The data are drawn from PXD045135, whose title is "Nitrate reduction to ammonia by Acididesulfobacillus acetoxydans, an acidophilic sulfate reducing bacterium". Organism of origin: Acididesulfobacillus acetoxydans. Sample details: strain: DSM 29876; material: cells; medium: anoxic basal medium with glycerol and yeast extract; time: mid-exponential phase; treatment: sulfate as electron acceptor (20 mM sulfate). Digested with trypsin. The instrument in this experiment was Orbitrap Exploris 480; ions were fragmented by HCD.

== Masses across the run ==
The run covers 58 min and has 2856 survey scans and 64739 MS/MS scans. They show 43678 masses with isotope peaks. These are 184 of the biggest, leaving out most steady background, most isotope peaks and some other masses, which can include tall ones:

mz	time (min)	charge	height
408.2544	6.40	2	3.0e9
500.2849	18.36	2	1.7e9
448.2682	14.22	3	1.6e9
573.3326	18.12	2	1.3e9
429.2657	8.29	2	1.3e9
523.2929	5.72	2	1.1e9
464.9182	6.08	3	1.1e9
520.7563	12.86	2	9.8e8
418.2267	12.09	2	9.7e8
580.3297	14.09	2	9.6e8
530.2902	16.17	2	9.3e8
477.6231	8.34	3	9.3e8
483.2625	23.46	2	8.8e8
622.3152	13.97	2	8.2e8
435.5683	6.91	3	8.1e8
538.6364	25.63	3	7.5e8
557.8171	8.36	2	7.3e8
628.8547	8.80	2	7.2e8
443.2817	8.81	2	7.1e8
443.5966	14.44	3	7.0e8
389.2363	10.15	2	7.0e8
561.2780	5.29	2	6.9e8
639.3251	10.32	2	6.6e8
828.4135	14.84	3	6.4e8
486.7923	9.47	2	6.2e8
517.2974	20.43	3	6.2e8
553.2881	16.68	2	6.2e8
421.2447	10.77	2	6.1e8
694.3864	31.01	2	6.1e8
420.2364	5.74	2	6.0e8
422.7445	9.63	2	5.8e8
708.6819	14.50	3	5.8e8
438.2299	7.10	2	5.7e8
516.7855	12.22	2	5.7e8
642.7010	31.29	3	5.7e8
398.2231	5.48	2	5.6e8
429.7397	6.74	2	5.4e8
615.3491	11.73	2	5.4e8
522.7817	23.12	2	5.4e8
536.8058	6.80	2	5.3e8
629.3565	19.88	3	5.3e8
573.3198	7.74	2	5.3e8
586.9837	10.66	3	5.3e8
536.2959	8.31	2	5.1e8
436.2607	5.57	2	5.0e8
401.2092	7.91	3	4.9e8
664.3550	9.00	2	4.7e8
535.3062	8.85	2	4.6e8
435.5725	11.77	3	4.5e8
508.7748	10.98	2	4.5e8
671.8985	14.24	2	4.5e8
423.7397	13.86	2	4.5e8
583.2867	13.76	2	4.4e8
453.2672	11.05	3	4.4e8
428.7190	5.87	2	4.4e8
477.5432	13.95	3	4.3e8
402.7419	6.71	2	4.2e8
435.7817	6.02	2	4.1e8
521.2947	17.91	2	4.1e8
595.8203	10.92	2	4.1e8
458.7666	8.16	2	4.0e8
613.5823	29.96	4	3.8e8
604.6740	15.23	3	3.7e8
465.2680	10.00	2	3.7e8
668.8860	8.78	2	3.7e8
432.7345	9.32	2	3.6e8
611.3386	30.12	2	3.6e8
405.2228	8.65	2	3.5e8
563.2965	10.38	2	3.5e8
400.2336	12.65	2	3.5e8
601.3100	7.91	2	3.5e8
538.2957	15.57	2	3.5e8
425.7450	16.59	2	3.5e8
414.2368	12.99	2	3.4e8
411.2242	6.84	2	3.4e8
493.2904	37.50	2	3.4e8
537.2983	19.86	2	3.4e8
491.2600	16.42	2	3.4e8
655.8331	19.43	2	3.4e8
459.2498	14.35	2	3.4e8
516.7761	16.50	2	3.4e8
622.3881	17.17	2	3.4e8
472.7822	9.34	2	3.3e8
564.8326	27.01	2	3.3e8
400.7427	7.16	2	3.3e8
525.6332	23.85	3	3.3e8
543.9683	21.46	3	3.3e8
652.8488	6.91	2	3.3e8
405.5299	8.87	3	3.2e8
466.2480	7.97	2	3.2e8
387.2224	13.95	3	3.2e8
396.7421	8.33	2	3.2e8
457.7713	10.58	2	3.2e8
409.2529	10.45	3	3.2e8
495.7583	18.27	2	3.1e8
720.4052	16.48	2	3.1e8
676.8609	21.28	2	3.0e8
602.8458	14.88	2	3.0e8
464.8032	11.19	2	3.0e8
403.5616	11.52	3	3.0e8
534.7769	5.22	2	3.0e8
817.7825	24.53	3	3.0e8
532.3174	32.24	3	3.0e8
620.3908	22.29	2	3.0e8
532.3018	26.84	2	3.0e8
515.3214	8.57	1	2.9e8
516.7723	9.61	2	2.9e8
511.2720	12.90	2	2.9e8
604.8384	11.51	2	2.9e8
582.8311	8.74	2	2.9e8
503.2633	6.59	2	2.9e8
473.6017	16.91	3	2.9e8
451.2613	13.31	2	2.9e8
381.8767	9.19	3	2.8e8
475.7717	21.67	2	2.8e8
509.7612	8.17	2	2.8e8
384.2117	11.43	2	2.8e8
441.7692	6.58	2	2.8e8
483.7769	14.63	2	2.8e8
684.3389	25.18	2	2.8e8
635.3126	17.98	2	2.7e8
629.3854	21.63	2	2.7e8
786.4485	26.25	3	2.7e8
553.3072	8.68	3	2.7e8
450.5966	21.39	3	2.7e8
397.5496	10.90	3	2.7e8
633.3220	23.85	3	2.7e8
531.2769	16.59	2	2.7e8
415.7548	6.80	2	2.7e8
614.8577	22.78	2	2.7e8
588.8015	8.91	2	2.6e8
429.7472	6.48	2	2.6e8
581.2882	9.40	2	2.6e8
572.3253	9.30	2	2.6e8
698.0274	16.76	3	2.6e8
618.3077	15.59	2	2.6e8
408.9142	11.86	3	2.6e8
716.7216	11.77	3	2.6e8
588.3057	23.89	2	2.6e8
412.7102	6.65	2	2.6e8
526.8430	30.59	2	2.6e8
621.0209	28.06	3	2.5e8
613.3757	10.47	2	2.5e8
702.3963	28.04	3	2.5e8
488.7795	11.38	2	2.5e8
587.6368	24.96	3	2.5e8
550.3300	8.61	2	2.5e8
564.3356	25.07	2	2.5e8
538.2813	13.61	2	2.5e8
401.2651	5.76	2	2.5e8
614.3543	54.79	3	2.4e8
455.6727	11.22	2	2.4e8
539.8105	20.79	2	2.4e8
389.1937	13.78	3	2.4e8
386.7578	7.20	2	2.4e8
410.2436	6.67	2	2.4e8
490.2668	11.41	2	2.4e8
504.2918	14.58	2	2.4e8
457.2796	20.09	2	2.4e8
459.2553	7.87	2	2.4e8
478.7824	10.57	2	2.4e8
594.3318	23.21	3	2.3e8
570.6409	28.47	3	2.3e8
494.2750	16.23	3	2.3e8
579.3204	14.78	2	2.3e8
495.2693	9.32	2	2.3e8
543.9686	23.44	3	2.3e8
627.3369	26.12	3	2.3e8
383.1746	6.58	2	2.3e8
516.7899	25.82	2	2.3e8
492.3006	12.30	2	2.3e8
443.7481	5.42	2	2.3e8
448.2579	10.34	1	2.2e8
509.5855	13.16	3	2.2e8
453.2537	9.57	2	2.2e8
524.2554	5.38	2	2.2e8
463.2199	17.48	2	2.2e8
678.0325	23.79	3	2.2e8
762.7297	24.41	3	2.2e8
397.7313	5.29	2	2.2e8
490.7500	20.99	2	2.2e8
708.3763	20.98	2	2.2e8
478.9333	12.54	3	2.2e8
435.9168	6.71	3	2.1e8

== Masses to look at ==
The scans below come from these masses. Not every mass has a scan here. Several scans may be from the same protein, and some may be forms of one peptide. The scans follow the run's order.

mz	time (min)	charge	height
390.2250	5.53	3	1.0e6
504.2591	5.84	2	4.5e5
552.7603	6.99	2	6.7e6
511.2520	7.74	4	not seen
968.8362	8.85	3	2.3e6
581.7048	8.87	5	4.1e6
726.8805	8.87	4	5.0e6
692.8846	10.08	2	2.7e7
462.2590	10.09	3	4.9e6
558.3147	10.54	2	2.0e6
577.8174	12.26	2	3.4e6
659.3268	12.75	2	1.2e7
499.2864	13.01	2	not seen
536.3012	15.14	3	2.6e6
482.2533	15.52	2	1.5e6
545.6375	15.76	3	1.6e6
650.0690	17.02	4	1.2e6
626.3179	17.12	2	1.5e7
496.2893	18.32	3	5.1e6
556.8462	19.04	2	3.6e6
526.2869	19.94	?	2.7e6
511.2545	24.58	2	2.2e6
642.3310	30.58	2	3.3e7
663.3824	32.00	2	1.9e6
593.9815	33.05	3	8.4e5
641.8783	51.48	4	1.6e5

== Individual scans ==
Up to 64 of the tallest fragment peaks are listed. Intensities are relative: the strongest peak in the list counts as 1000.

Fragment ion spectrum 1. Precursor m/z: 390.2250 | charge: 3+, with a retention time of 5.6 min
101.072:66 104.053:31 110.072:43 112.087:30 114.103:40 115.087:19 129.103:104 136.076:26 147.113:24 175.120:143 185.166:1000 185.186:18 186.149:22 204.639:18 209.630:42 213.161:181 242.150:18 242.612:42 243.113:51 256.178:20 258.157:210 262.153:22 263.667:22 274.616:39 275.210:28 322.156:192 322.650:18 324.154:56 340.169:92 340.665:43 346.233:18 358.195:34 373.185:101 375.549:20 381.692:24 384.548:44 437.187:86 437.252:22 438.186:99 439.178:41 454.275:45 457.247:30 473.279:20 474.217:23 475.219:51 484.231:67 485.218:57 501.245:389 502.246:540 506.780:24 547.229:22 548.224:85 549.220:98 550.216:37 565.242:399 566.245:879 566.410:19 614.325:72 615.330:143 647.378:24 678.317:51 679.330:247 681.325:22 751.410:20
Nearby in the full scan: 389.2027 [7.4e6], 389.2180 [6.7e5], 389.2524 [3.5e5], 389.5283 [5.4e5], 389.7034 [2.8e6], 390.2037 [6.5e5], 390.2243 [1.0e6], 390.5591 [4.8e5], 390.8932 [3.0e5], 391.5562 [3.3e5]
Assignment: RVPTPAESRR, 90%
Peak annotations:
y1 175.120
y3²⁺ 209.630
y6²⁺ 358.195
y8²⁺ 457.247
y9²⁺ 506.780
b2 256.178
b4 454.275
b7 751.410
b4-NH3 437.252
precursor-NH3³⁺ 384.548
imm(R-NH3) 112.087

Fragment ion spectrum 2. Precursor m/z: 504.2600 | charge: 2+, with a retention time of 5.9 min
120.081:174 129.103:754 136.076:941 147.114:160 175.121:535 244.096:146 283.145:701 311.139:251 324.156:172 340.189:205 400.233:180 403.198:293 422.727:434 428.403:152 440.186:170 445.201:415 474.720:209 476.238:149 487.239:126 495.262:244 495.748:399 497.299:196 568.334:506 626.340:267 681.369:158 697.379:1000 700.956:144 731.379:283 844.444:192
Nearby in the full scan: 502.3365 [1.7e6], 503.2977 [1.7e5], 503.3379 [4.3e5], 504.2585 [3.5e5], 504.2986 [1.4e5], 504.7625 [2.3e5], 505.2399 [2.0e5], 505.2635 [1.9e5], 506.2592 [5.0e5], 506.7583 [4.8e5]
Assignment: YFEAKGHR, 99%
Peak annotations:
y1 175.121
y4 497.299
y5 568.334
y6 697.379
y7 844.444
y7²⁺ 422.727
b2 311.139
b3 440.186
y6-H2O²⁺ 340.189
a2 283.145
precursor-H2O²⁺ 495.262
precursor-NH3²⁺ 495.748
imm(F) 120.081
imm(Y) 136.076

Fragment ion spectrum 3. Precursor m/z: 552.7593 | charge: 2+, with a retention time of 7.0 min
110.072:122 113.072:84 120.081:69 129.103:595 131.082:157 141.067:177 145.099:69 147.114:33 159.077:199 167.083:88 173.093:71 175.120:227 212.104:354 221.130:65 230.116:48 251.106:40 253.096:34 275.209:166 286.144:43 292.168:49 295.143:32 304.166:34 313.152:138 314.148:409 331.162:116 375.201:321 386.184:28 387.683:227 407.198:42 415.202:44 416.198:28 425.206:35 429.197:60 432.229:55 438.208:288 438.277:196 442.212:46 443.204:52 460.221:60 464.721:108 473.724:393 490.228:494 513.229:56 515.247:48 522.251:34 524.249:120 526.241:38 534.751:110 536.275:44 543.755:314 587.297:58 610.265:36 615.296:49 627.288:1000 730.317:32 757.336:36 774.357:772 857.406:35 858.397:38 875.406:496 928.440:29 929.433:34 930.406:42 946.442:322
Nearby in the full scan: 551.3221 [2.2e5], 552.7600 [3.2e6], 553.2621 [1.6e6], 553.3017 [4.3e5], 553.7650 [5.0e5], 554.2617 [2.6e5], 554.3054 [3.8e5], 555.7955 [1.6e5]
Assignment: GTATFHDAER, 99%
Peak annotations:
y1 175.120
y2 304.166
y3 375.201
y4 490.228
y5 627.288
y5²⁺ 314.148
y6 774.357
y6²⁺ 387.683
y7 875.406
y7²⁺ 438.208
y8 946.442
y8²⁺ 473.724
y9²⁺ 524.249
b2 159.077
b3 230.116
b4 331.162
b6 615.296
b7 730.317
b9 930.406
y5-NH3 610.265
y6-NH3 757.336
y7-H2O²⁺ 429.197
y8-H2O 928.440
y8-H2O²⁺ 464.721
y9-H2O²⁺ 515.247
b2-H2O 141.067
b3-H2O 212.104
b4-H2O 313.152
b5-H2O 460.221
a2 131.082
a6 587.297
precursor-H2O²⁺ 543.755
internal-TA-CO 145.099
internal-TA 173.093
internal-HD 253.096
internal-TFH 386.184
imm(H) 110.072
imm(F) 120.081

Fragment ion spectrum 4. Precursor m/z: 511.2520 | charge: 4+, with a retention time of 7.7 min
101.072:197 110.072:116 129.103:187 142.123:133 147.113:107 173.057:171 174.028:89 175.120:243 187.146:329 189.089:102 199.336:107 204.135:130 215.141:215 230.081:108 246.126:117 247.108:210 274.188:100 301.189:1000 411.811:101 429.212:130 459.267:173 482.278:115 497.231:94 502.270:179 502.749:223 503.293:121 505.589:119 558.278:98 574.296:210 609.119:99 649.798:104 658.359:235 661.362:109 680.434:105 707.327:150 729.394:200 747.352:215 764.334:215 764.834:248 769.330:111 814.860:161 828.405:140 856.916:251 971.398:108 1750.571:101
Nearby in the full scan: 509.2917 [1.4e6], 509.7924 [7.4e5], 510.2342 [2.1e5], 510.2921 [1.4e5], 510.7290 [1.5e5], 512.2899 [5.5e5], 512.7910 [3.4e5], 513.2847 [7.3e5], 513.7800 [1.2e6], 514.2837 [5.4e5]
Assignment: ITDGGGGGRPDMAQAGGKDPGK, 90%
Peak annotations:
y1 147.113
y2 204.135
y3 301.189
y7 658.359
y8 729.394
y18²⁺ 828.405
y19²⁺ 856.916
b2 215.141
y1-H2O 129.103
a2 187.146
internal-DGG 230.081
imm(Q) 101.072

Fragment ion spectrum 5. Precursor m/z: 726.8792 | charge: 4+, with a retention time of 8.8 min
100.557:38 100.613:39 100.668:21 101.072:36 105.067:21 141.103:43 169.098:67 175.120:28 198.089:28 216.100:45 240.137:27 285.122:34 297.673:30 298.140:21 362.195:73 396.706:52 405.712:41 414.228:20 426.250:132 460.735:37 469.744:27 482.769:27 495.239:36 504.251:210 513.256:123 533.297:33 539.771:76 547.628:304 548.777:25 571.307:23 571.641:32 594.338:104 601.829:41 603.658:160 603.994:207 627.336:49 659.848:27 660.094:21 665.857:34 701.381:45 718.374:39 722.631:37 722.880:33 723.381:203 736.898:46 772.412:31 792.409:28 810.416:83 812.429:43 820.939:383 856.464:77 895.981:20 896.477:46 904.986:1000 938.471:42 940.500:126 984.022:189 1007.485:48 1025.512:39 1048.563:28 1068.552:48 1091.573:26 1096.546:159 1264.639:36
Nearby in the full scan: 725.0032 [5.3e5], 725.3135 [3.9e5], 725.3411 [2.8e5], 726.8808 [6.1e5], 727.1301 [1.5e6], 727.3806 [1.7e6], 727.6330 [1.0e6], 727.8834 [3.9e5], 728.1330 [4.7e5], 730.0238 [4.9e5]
Assignment: RAPTPAESQSAPAPAAAQHTPAPAARPER, 99%
Peak annotations:
y1 175.120
y9²⁺ 482.769
y10²⁺ 533.297
y11²⁺ 601.829
y12²⁺ 665.857
y13²⁺ 701.381
y14²⁺ 736.898
y15²⁺ 772.412
y16²⁺ 820.939
y16³⁺ 547.628
y17²⁺ 856.464
y17³⁺ 571.307
y18²⁺ 904.986
y18³⁺ 603.658
y19²⁺ 940.500
y19³⁺ 627.336
y20²⁺ 984.022
y22²⁺ 1091.573
b4 426.250
b6 594.338
b6²⁺ 297.673
b7 723.381
b7²⁺ 362.195
b8 810.416
b8²⁺ 405.712
b9 938.471
b9²⁺ 469.744
b10 1025.512
b10²⁺ 513.256
b11 1096.546
b11²⁺ 548.777
b13 1264.639
y10-NH3 1048.563
y16-NH3²⁺ 812.429
y18-H2O²⁺ 895.981
y18-NH3²⁺ 896.477
b8-H2O 792.409
b8-H2O²⁺ 396.706
b9-H2O²⁺ 460.735
b10-H2O 1007.485
b10-H2O²⁺ 504.251
b11-H2O²⁺ 539.771
a11 1068.552
precursor-NH3⁴⁺ 722.631
internal-AP-CO 141.103
internal-AP 169.098
internal-SQ-H2O 198.089
internal-SQ 216.100
internal-APA 240.137
internal-PAE 298.140
imm(Q) 101.072
y17³⁺+i 571.641
y18³⁺+i 603.994
precursor-NH3⁴⁺+i 722.880

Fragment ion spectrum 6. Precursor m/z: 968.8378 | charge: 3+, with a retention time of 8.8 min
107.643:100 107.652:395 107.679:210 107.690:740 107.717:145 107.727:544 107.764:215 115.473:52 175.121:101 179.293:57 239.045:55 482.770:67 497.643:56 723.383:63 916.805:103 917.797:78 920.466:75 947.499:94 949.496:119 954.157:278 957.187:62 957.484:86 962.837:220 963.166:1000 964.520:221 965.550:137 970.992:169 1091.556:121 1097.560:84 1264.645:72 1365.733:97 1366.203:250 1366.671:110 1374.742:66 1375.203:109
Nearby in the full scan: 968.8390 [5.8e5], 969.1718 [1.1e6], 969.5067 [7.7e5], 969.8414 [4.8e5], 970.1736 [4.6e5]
Same neutral mass as scan 5, in a different charge state and at about the same time. Shared peaks include that scan's b7, b13, y1, y9²⁺ and y22²⁺.
Assignment: RAPTPAESQSAPAPAAAQHTPAPAARPER, 60%
Peak annotations:
y1 175.121
y9 964.520
y9²⁺ 482.770
y22²⁺ 1091.556
y28³⁺ 916.805
b7 723.383
b13 1264.645
b19²⁺ 920.466
b20²⁺ 970.992
y9-NH3 947.499
y28-NH3²⁺ 1366.203
precursor-H2O³⁺ 962.837
precursor-NH3³⁺ 963.166

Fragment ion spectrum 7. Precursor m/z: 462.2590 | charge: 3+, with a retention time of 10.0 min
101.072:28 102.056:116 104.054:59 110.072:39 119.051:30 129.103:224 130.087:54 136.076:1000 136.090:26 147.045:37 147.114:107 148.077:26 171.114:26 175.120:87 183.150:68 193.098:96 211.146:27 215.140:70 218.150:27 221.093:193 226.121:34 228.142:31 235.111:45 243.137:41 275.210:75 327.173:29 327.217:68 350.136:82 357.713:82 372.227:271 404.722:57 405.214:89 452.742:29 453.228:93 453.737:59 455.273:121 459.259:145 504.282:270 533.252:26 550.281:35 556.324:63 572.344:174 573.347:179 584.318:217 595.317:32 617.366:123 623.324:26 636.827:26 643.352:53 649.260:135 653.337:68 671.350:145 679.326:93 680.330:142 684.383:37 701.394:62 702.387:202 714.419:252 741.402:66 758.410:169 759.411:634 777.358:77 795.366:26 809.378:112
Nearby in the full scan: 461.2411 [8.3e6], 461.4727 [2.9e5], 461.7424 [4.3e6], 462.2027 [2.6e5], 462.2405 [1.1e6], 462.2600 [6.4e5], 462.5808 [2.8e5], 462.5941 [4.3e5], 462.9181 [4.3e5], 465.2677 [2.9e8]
Assignment: RAVQESPIVTER, 99%
Peak annotations:
y1 175.120
y3 405.214
y4 504.282
y5 617.366
y6 714.419
y6²⁺ 357.713
b3 327.217
b4 455.273
b5 584.318
b6 671.350
b6-H2O 653.337
b6-H2O²⁺ 327.173
a5 556.324
a6 643.352
imm(Q) 101.072
imm(E) 102.056
Another precursor seems to contribute: YGELSPGAK [z=2] - y1 147.114, y2 218.150, b2 221.093, b3 350.136, y4 372.227, y5 459.259, y6 572.344, y8 758.410

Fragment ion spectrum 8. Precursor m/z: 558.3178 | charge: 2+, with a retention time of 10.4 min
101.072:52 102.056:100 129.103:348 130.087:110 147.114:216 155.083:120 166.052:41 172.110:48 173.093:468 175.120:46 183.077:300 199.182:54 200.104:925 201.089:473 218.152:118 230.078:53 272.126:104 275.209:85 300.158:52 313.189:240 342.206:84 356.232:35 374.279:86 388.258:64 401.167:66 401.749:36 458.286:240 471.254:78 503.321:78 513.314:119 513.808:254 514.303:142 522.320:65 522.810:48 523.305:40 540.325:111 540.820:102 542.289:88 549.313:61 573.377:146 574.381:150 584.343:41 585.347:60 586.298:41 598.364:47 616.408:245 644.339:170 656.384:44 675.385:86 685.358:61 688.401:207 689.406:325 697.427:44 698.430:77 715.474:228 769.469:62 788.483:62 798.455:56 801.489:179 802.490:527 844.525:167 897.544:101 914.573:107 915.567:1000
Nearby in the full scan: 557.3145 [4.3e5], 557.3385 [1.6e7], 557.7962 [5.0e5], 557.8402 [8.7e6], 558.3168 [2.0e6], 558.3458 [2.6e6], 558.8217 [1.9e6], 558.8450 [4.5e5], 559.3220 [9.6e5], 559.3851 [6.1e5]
Assignment: AEAEVLEVKK, 90%
Peak annotations:
y1 147.114
y2 275.209
y3 374.279
y4 503.321
y5 616.408
y6 715.474
y7 844.525
y8 915.567
y8²⁺ 458.286
y9²⁺ 522.810
b2 201.089
b3 272.126
b4 401.167
y1-H2O 129.103
y1-NH3 130.087
y8-H2O 897.544
y9-H2O²⁺ 513.808
b2-H2O 183.077
a2 173.093
precursor-H2O²⁺ 549.313
internal-AEV 300.158
internal-EVL 342.206
imm(E) 102.056
Another precursor seems to contribute: AQLLDGKAVAK [z=2] - b2 200.104, y2 218.152, b3 313.189, y4 388.258, y6 573.377, y7 688.401, y8 801.489, y9 914.573

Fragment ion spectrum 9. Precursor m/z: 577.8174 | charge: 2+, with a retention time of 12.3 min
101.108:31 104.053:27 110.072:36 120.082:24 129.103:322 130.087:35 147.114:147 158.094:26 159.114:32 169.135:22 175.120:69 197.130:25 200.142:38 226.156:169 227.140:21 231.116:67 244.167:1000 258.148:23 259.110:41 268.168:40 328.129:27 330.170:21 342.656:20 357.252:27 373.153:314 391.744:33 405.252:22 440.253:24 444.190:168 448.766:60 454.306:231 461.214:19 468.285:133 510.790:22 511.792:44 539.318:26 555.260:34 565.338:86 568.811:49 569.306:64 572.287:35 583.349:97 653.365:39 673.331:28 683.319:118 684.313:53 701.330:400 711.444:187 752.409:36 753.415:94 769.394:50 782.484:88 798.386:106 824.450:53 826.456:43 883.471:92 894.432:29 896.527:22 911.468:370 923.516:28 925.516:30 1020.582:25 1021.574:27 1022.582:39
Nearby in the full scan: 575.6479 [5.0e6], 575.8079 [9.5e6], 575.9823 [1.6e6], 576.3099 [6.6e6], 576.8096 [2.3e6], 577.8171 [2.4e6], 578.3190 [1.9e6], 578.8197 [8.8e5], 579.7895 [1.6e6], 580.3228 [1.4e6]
Assignment: DEAGNLTPLPK, 55%
Peak annotations:
y1 147.114
y2 244.167
y3 357.252
y4 454.306
y7 782.484
y7²⁺ 391.744
y1-H2O 129.103
y1-NH3 130.087
y2-H2O 226.156
y2-NH3 227.140
y10-H2O 1021.574
b9-NH3 894.432
precursor-H2O²⁺ 568.811
imm(K) 101.108

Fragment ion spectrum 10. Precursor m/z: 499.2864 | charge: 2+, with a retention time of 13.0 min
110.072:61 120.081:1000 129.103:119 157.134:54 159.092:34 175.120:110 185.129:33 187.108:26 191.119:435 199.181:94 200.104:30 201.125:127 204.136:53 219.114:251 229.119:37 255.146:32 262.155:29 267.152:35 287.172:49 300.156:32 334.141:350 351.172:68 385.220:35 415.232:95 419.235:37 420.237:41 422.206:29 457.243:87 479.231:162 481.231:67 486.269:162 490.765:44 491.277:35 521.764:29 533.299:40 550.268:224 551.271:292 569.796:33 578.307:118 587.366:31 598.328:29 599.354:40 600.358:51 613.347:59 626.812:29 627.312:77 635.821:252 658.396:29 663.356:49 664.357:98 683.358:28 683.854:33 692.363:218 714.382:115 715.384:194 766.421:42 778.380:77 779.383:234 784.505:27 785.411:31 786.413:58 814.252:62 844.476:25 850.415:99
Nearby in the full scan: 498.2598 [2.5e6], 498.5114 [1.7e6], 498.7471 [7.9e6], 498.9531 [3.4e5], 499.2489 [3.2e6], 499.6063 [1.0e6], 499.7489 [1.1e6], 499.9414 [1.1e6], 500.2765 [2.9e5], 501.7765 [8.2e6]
Assignment: RVEPPFPR, 80%
Peak annotations:
y1 175.120
y3 419.235
y5 613.347
b3 385.220
y2-NH3 255.146
precursor-NH3²⁺ 490.765
imm(F) 120.081
Another precursor seems to contribute: FADIAGAM(+15.99)GK [z=2] - y2 204.136, b2 219.114, b3 334.141, y3 351.172, y4 422.206, y5 479.231, y6 550.268, y8 778.380

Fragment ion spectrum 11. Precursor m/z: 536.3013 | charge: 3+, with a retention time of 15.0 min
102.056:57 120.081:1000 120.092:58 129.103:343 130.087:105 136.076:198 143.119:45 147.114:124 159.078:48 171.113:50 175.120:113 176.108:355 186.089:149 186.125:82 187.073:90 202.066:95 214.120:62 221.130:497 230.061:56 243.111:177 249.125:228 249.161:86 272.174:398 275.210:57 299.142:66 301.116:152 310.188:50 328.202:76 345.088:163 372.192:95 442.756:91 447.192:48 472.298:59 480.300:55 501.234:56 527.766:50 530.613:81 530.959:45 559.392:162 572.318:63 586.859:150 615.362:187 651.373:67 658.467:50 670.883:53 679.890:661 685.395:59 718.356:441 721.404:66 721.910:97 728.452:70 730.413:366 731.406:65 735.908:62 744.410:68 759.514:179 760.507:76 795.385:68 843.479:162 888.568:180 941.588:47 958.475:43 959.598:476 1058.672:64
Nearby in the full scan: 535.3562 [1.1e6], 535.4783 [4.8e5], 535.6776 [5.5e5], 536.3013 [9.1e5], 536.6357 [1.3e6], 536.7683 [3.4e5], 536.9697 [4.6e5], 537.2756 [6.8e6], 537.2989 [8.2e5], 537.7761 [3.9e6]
Assignment: FTGENVAETVGKVKK, 99%
Peak annotations:
y1 147.114
y2 275.210
y5 559.392
y6 658.467
y7 759.514
y8 888.568
y9 959.598
y9²⁺ 480.300
y10 1058.672
y11²⁺ 586.859
y12²⁺ 651.373
y13²⁺ 679.890
y14²⁺ 730.413
b2 249.125
y1-H2O 129.103
y1-NH3 130.087
y9-H2O 941.588
y13-H2O²⁺ 670.883
y14-H2O²⁺ 721.404
y14-NH3²⁺ 721.910
a2 221.130
internal-VA-CO 143.119
internal-TG 159.078
internal-VA 171.113
internal-GK 186.125
internal-GE 187.073
internal-NV 214.120
internal-GEN 301.116
imm(E) 102.056
imm(F) 120.081

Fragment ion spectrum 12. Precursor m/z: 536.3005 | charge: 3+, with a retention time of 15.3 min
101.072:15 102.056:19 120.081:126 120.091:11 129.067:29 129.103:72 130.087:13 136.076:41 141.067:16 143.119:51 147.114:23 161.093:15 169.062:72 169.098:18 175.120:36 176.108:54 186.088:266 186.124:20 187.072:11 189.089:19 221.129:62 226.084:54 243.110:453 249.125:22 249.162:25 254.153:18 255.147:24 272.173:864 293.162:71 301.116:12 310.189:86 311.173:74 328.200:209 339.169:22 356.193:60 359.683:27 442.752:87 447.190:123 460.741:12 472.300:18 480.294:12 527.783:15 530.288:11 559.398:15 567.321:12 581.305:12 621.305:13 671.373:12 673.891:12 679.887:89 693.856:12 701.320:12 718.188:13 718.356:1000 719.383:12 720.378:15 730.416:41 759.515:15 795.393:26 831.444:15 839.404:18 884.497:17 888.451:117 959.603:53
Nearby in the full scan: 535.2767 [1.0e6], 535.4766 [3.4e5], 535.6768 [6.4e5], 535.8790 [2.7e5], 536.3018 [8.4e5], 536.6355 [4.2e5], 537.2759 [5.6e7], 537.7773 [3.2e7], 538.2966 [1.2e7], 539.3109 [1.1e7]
The same precursor as scan 11 and at about the same time. Recurring here: scan 11's b2, y1, y5, y7, y9, y13²⁺ and y14²⁺.
Assignment: FTGENVAETVGKVKK, 90%
Peak annotations:
y1 147.114
y5 559.398
y7 759.515
y9 959.603
y13²⁺ 679.887
y14²⁺ 730.416
b2 249.125
y1-H2O 129.103
y1-NH3 130.087
y13-NH3²⁺ 671.373
a2 221.129
imm(E) 102.056
imm(F) 120.081
Another precursor seems to contribute: GQGIPAYDPR [z=2] - y1 175.120, b2 186.088, b3 243.110, y2 272.173, b4 356.193, y5 621.305, y6 718.356, y7 831.444

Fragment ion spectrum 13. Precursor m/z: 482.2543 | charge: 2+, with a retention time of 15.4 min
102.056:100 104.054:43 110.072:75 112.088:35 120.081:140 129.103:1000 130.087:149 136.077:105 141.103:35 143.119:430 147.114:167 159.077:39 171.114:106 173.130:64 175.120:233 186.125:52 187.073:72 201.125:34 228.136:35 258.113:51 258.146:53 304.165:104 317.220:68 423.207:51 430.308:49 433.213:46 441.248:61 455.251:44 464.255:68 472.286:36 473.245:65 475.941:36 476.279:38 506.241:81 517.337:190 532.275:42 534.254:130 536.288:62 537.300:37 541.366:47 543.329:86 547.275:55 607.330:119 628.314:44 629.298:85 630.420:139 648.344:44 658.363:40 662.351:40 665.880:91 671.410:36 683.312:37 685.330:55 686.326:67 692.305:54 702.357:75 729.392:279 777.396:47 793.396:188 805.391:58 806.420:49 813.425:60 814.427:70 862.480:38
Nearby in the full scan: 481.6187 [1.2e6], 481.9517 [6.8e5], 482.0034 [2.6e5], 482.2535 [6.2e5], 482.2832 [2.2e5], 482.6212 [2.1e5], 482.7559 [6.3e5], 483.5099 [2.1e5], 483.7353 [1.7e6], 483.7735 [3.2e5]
Assignment: GIGEALTM(+15.99)R, 99%
Peak annotations:
y1 175.120
y3 423.207
y4 536.288
y5 607.330
y5²⁺ 304.165
y7 793.396
b2 171.114
b3 228.136
y5-CH4SO 543.329
y7-CH4SO 729.392
a2 143.119
precursor-H2O²⁺ 473.245
internal-GEA 258.113
internal-ALTM(+15.99) 433.213
imm(E) 102.056
imm(M) 104.054
imm(R-NH3) 112.088
Another precursor seems to contribute: IDRENGKISLGLK [z=3] - y1 147.114, y3 317.220, y4 430.308, y5 517.337, b5 628.314, y6 630.420, b6 685.330, b7 813.425

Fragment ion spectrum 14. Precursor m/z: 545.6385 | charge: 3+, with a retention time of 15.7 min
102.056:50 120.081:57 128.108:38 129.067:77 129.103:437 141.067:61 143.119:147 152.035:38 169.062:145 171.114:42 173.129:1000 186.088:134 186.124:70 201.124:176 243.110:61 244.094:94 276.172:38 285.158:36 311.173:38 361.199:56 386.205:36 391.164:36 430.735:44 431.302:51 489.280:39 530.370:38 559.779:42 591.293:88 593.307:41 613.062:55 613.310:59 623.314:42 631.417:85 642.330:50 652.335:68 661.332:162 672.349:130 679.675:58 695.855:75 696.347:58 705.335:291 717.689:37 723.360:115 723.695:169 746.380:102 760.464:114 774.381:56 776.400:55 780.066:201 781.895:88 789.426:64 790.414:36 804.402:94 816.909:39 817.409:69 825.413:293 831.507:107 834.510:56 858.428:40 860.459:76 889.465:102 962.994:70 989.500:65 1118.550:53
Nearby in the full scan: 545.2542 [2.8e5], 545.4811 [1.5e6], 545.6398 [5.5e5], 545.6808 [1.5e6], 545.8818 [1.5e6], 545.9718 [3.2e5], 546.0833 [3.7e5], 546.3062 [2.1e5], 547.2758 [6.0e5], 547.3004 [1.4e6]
Assignment: RFTGENVAETVGKVK, 90%
Peak annotations:
y4 431.302
y5 530.370
y6 631.417
y7 760.464
y8 831.507
b5 591.293
b6 705.335
b7 804.402
y1-H2O 129.103
b8-NH3 858.428
imm(E) 102.056
imm(F) 120.081

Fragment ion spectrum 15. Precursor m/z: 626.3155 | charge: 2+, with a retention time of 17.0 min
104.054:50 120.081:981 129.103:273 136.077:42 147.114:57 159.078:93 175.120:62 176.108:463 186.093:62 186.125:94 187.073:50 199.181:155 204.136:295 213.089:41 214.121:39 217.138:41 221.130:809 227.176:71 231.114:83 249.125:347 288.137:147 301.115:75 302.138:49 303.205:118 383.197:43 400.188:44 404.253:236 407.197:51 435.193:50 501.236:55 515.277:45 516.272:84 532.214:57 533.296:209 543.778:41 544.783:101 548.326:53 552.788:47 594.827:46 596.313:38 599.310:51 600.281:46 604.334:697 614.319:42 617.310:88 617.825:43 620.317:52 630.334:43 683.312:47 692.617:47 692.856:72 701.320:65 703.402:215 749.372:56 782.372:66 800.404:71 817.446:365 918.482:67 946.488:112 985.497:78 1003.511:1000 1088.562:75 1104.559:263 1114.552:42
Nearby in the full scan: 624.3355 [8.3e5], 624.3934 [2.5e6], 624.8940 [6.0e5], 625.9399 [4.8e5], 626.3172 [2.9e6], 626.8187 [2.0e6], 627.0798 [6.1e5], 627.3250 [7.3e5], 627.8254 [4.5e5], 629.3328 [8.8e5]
Compared with scan 12, this peptide measures about 355.26 Da lighter. Shared peaks include scan 12's b2 and y1. Shifted by that mass, divided by the ion's charge: scan 12's y5 to 204.136 (y2 here), y7 to 404.253 (y4 here), y9 to 604.334 (y6 here), y14²⁺ to 552.788 (y11²⁺ here).
Assignment: FTGENVAETVGK, 99%
Peak annotations:
y1 147.114
y2 204.136
y3 303.205
y4 404.253
y5 533.296
y6 604.334
y7 703.402
y8 817.446
y9 946.488
y10 1003.511
y11 1104.559
y11²⁺ 552.788
b2 249.125
b4 435.193
y1-H2O 129.103
y2-H2O 186.125
y5-NH3 516.272
y10-H2O 985.497
y11-H2O²⁺ 543.778
b2-H2O 231.114
b3-H2O 288.137
a2 221.130
a4 407.197
precursor-H2O²⁺ 617.310
internal-TG 159.078
internal-GE 187.073
internal-NV 214.121
internal-GEN 301.115
internal-AET 302.138
internal-GENV 400.188
imm(F) 120.081

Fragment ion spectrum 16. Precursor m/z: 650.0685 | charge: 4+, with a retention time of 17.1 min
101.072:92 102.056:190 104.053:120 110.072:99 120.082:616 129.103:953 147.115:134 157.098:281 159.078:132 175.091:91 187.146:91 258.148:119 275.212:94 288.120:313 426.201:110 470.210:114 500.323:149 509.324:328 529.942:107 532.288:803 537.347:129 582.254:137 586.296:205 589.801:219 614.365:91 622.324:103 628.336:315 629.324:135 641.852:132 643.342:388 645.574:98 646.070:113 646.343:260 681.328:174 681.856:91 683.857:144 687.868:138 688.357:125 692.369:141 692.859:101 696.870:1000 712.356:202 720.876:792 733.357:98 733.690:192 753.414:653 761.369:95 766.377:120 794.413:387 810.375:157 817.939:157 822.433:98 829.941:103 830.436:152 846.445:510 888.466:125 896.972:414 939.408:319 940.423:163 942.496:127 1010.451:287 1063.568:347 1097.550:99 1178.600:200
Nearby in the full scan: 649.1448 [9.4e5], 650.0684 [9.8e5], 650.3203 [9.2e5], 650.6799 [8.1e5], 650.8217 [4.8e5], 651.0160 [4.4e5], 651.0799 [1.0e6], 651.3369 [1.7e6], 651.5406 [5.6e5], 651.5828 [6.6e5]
Assignment: TDVHEVEEAFGQGQKGSSAMPHKK, 99%
Peak annotations:
y1 147.115
y2 275.212
y4 509.324
y9 942.496
y12²⁺ 628.336
y13²⁺ 692.369
y14²⁺ 720.876
y15²⁺ 794.413
y15³⁺ 529.942
y16²⁺ 829.941
y21³⁺ 761.369
b5 582.254
b6 681.328
b7 810.375
b8 939.408
b8²⁺ 470.210
b9 1010.451
y1-H2O 129.103
y13-NH3²⁺ 683.857
y14-NH3²⁺ 712.356
precursor-H2O⁴⁺ 645.574
imm(Q) 101.072
imm(E) 102.056
imm(M) 104.053
imm(H) 110.072
imm(F) 120.082
y16²⁺+i 830.436
Another precursor seems to contribute: GVTGEITIDPNTHNPQKK [z=3] - b2 157.098, b3 258.148, y4 500.323, y5 614.365, y9 1063.568, b11 1097.550, y10 1178.600

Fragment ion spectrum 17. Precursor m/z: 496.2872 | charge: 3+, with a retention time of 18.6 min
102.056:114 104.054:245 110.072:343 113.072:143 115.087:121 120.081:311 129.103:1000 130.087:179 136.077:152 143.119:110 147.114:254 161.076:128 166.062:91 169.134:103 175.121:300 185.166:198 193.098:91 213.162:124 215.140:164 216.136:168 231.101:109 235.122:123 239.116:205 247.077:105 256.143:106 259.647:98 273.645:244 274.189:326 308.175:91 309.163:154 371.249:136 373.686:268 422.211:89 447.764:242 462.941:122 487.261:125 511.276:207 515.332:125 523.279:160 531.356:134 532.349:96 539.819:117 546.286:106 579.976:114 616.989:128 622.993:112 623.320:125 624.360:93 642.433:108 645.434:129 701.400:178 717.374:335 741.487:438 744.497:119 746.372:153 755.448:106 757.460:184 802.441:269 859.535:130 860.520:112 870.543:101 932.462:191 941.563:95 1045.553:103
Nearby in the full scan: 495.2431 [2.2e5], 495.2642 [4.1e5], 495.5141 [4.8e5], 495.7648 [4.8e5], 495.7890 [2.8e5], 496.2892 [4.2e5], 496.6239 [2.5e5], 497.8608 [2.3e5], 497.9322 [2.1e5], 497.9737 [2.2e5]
Assignment: THGIHAEPITLGLK, 99%
Peak annotations:
y1 147.114
y5 531.356
y7 741.487
y7²⁺ 371.249
y8 870.543
y9 941.563
y10²⁺ 539.819
b2 239.116
b5 546.286
b5²⁺ 273.645
b6²⁺ 309.163
b7 746.372
b7²⁺ 373.686
b8²⁺ 422.211
y1-H2O 129.103
y1-NH3 130.087
internal-HGI 308.175
imm(E) 102.056
imm(H) 110.072

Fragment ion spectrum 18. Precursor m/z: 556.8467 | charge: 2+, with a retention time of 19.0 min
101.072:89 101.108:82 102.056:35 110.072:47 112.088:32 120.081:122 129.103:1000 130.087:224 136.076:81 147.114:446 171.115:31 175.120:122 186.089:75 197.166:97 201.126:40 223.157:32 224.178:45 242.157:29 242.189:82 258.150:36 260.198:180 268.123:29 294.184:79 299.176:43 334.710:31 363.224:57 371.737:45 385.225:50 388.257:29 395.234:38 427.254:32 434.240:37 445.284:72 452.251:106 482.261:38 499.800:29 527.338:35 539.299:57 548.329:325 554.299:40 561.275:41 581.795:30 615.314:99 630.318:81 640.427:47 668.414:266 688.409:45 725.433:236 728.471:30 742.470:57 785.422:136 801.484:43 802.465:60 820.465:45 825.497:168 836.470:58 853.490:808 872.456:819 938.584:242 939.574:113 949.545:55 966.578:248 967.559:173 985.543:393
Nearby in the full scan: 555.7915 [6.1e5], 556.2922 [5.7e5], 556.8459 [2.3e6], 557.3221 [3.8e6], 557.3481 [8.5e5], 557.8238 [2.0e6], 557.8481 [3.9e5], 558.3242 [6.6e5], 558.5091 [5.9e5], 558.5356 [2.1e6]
Assignment: RVEGLLGQIK, 99%
Peak annotations:
y1 147.114
y2 260.198
y3 388.257
y4 445.284
y7 728.471
b3 385.225
b6 668.414
b6²⁺ 334.710
b7 725.433
b7²⁺ 363.224
b8 853.490
b8²⁺ 427.254
b9 966.578
y1-H2O 129.103
y1-NH3 130.087
y9-H2O 938.584
b8-NH3 836.470
b9-NH3 949.545
a8 825.497
precursor-NH3²⁺ 548.329
internal-GL 171.115
internal-GQ 186.089
internal-LGQ 299.176
imm(Q) 101.072
imm(K) 101.108
imm(E) 102.056
imm(R-NH3) 112.088
Another precursor seems to contribute: KLSGLYGTFK [z=2] - b2 242.189, y2 294.184, y3 395.234, y4 452.251, y5 615.314, y7 785.422, b8 820.465, y8 872.456, y9 985.543

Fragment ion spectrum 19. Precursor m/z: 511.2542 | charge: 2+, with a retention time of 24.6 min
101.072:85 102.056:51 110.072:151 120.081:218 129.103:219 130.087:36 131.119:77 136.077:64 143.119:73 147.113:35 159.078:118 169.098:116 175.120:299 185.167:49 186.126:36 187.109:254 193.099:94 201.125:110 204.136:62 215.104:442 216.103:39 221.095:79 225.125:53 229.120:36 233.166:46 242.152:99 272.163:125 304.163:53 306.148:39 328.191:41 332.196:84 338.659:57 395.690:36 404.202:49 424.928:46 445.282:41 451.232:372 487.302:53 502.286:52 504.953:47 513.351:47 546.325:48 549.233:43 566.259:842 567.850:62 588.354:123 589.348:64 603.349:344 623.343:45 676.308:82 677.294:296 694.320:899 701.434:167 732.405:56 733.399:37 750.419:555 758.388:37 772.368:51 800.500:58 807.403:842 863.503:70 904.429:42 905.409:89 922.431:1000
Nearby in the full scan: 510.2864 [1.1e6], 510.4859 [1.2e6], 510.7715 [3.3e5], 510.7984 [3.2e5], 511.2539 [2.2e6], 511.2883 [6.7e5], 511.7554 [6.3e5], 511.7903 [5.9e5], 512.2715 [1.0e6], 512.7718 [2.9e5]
Assignment: VDLQDFER, 99%
Peak annotations:
y1 175.120
y2 304.163
y3 451.232
y4 566.259
y5 694.320
y6 807.403
y6²⁺ 404.202
y7 922.431
b2 215.104
b3 328.191
y4-NH3 549.233
y5-H2O 676.308
y5-NH3 677.294
y5-H2O²⁺ 338.659
y6-NH3²⁺ 395.690
y7-NH3 905.409
a2 187.109
internal-DL-CO 201.125
internal-DL 229.120
internal-LQ 242.152
imm(Q) 101.072
imm(E) 102.056
imm(F) 120.081
Another precursor seems to contribute: TGIFGTLQGK [z=2] - y1 147.113, b2 159.078, y2 204.136, b3 272.163, y3 332.196, y4 445.282, y5 546.325, y6 603.349, y7 750.419, y8 863.503

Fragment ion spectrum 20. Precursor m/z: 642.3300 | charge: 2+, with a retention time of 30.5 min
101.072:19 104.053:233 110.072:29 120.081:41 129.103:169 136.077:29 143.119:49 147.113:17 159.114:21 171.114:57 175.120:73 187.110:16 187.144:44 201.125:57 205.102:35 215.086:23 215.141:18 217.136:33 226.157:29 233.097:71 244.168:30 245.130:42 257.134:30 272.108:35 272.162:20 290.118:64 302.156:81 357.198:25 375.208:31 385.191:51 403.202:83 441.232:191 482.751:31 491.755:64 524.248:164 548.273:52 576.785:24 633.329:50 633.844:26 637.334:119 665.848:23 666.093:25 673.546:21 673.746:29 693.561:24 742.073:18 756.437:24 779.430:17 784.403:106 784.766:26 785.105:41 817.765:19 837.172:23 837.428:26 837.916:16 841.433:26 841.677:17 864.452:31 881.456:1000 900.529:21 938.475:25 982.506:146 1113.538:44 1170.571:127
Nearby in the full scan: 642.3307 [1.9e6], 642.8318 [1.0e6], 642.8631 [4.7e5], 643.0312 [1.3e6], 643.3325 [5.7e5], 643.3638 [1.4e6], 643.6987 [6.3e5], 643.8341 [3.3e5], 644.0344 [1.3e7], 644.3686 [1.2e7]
Assignment: LGMTPFLGYER, 99%
Peak annotations:
y1 175.120
y4 524.248
y5 637.334
y6 784.403
y7 881.456
y7²⁺ 441.232
y8 982.506
y8²⁺ 491.755
y9 1113.538
y10 1170.571
b2 171.114
b3 302.156
b4 403.202
y8-H2O²⁺ 482.751
y9-H2O²⁺ 548.273
y10-H2O²⁺ 576.785
b4-H2O 385.191
a2 143.119
a4 375.208
precursor-H2O²⁺ 633.329
internal-MT-CO 205.102
internal-MT-H2O 215.086
internal-PF-CO 217.136
internal-MT 233.097
internal-PF 245.130
internal-GMT-H2O 272.108
internal-GMT 290.118
imm(M) 104.053
imm(F) 120.081
imm(Y) 136.077

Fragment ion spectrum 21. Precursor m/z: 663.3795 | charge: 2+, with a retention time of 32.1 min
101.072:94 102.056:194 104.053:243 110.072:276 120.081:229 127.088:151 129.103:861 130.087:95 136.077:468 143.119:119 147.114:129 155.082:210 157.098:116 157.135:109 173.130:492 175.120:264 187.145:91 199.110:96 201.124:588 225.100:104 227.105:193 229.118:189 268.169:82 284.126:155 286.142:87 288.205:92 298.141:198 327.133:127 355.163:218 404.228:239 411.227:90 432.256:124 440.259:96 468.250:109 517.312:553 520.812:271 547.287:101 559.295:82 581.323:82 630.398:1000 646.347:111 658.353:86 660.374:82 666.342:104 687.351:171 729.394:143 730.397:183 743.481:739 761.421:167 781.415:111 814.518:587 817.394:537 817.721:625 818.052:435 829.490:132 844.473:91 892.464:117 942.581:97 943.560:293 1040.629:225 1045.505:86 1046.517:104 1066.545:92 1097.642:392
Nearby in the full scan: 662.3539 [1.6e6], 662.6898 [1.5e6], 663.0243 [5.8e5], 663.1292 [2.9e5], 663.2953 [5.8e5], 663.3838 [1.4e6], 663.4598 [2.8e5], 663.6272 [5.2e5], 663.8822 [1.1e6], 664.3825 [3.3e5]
Assignment: DLGPEAIILQTR, 99%
Peak annotations:
y1 175.120
y3 404.228
y4 517.312
y5 630.398
y6 743.481
y7 814.518
y8 943.560
y9²⁺ 520.812
y10 1097.642
b2 229.118
b3 286.142
a2 201.124
internal-LGP 268.169
internal-GPE 284.126
internal-PEA 298.141
internal-GPEA 355.163
internal-PEAI 411.227
imm(Q) 101.072
imm(E) 102.056

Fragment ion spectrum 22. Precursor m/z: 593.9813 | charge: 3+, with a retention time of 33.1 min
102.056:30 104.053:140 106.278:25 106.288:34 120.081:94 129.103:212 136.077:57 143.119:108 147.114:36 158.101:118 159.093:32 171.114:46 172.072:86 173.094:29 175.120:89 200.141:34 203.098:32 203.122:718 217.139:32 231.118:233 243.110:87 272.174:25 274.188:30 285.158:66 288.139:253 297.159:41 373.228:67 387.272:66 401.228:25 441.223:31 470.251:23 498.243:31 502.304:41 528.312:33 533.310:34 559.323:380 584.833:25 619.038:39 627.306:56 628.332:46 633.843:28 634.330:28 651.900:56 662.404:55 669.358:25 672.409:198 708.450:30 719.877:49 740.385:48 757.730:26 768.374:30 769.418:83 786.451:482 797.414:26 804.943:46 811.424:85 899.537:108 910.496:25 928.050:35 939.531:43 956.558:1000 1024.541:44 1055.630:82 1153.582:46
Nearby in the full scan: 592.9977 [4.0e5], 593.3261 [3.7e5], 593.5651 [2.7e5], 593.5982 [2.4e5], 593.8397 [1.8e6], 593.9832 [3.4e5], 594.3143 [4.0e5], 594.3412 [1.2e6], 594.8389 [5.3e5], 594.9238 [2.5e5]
Assignment: GNAVTALENVALWHER, 90%
Peak annotations:
y1 175.120
y3 441.223
y4 627.306
y5 740.385
y6 811.424
y7 910.496
y8 1024.541
y9 1153.582
y10²⁺ 633.843
y11²⁺ 669.358
y12²⁺ 719.877
y13²⁺ 769.418
y14²⁺ 804.943
b2 172.072
b3 243.110
imm(E) 102.056
imm(W) 159.093
Another precursor seems to contribute: MVGLNLGDIVR [z=2] - b2 231.118, y2 274.188, b3 288.139, y3 387.272, y4 502.304, y5 559.323, y6 672.409, y7 786.451, y8 899.537, y9 956.558, y10 1055.630

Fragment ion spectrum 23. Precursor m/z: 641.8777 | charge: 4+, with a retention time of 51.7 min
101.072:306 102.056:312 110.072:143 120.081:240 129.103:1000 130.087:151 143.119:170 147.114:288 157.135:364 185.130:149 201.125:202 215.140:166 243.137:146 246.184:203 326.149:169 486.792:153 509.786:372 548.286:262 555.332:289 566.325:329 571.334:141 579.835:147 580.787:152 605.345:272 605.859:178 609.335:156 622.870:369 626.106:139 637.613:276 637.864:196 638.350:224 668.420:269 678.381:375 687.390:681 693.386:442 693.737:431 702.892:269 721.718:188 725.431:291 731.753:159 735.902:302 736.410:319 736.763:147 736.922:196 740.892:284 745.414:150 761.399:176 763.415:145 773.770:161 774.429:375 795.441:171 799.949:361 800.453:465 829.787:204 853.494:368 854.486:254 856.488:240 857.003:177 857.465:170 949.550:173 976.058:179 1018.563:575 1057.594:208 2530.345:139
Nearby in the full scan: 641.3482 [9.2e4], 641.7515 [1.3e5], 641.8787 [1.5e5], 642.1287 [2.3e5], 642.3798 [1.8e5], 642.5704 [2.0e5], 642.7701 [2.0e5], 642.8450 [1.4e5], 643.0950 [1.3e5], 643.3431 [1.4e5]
Against scan 18, this peptide measures about 1451.80 Da heavier. Recurring here: that scan's b6, b7, b8 and y1.
Assignment: RVEGLLGQIKDLDREVQQLQVK, 90%
Peak annotations:
y1 147.114
y2 246.184
y11²⁺ 678.381
y12²⁺ 735.902
y13²⁺ 799.949
y14²⁺ 856.488
y14³⁺ 571.334
b5 555.332
b6 668.420
b7 725.431
b8 853.494
b11²⁺ 605.345
b18³⁺ 693.386
b20³⁺ 773.770
y1-H2O 129.103
y1-NH3 130.087
b2-NH3²⁺ 120.081
b9-NH3 949.550
precursor-NH3⁴⁺ 637.613
imm(Q) 101.072
imm(E) 102.056
precursor-NH3⁴⁺+i 637.864
y12²⁺+i 736.410
y13²⁺+i 800.453

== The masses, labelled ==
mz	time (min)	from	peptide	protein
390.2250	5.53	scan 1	RVPTPAESRR	Flagellar biosynthesis protein FlhF (A0A8S0WHW0)
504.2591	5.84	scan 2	YFEAKGHR	alaS
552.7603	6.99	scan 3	GTATFHDAER	Beta-lactamase superfamily domain protein (A0A8S0XBM9)
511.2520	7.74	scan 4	ITDGGGGGRPDMAQAGGKDPGK	alaS
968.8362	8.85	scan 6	RAPTPAESQSAPAPAAAQHTPAPAARPER (uncertain)	Flagellar biosynthesis protein FlhF (A0A8S0WHW0), if the peptide is right
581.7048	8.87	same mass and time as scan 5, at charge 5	RAPTPAESQSAPAPAAAQHTPAPAARPER	Flagellar biosynthesis protein FlhF (A0A8S0WHW0)
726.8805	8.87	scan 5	RAPTPAESQSAPAPAAAQHTPAPAARPER	Flagellar biosynthesis protein FlhF (A0A8S0WHW0)
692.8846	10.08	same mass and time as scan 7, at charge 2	RAVQESPIVTER	alaS
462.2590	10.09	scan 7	RAVQESPIVTER	alaS
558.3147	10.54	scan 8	AEAEVLEVKK	alaS
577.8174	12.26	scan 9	DEAGNLTPLPK (uncertain)	alaS, if the peptide is right
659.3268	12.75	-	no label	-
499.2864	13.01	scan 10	RVEPPFPR (uncertain)	alaS, if the peptide is right
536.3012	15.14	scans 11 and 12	FTGENVAETVGKVKK	Flagellar biosynthesis protein FlhF (A0A8S0WHW0)
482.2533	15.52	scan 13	GIGEALTM(+15.99)R	Flagellar biosynthesis protein FlhF (A0A8S0WHW0)
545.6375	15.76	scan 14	RFTGENVAETVGKVK	Flagellar biosynthesis protein FlhF (A0A8S0WHW0)
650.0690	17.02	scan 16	TDVHEVEEAFGQGQKGSSAMPHKK	Adenylosuccinate lyase (A0A8S0W2T4)
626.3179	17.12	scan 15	FTGENVAETVGK	Flagellar biosynthesis protein FlhF (A0A8S0WHW0)
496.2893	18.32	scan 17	THGIHAEPITLGLK	Adenylosuccinate lyase (A0A8S0W2T4)
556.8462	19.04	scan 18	RVEGLLGQIK	alaS
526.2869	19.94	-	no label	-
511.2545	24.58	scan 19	VDLQDFER	alaS
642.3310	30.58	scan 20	LGMTPFLGYER	alaS
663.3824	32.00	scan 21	DLGPEAIILQTR	Flagellar biosynthesis protein FlhF (A0A8S0WHW0)
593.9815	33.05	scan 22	GNAVTALENVALWHER	Adenylosuccinate lyase (A0A8S0W2T4)
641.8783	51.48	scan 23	RVEGLLGQIKDLDREVQQLQVK	alaS

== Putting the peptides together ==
- Scans 1, 5, 11, 12, 13, 14, 15 and 21: 7 peptides of Flagellar biosynthesis protein FlhF (DEACI_0254, A0A8S0WHW0). These scans cover residues 5-32, 75-84, 93-121 and 181-189 of its 430 residues. Scan 6 may belong here too.
- Scans 2, 4, 7, 8, 18, 19, 20 and 23: 8 peptides of Alanine--tRNA ligase (alaS, A0A8S0WYL7). These scans cover residues 14-21, 412-419, 436-447, 451-461, 515-524, 730-751 and 837-858 of its 875 residues. Scans 9 and 10 may belong here too.
- Scans 16, 17 and 22: 3 peptides of Adenylosuccinate lyase (DEACI_1631, A0A8S0W2T4). These scans cover residues 140-153, 246-269 and 286-301 of its 432 residues.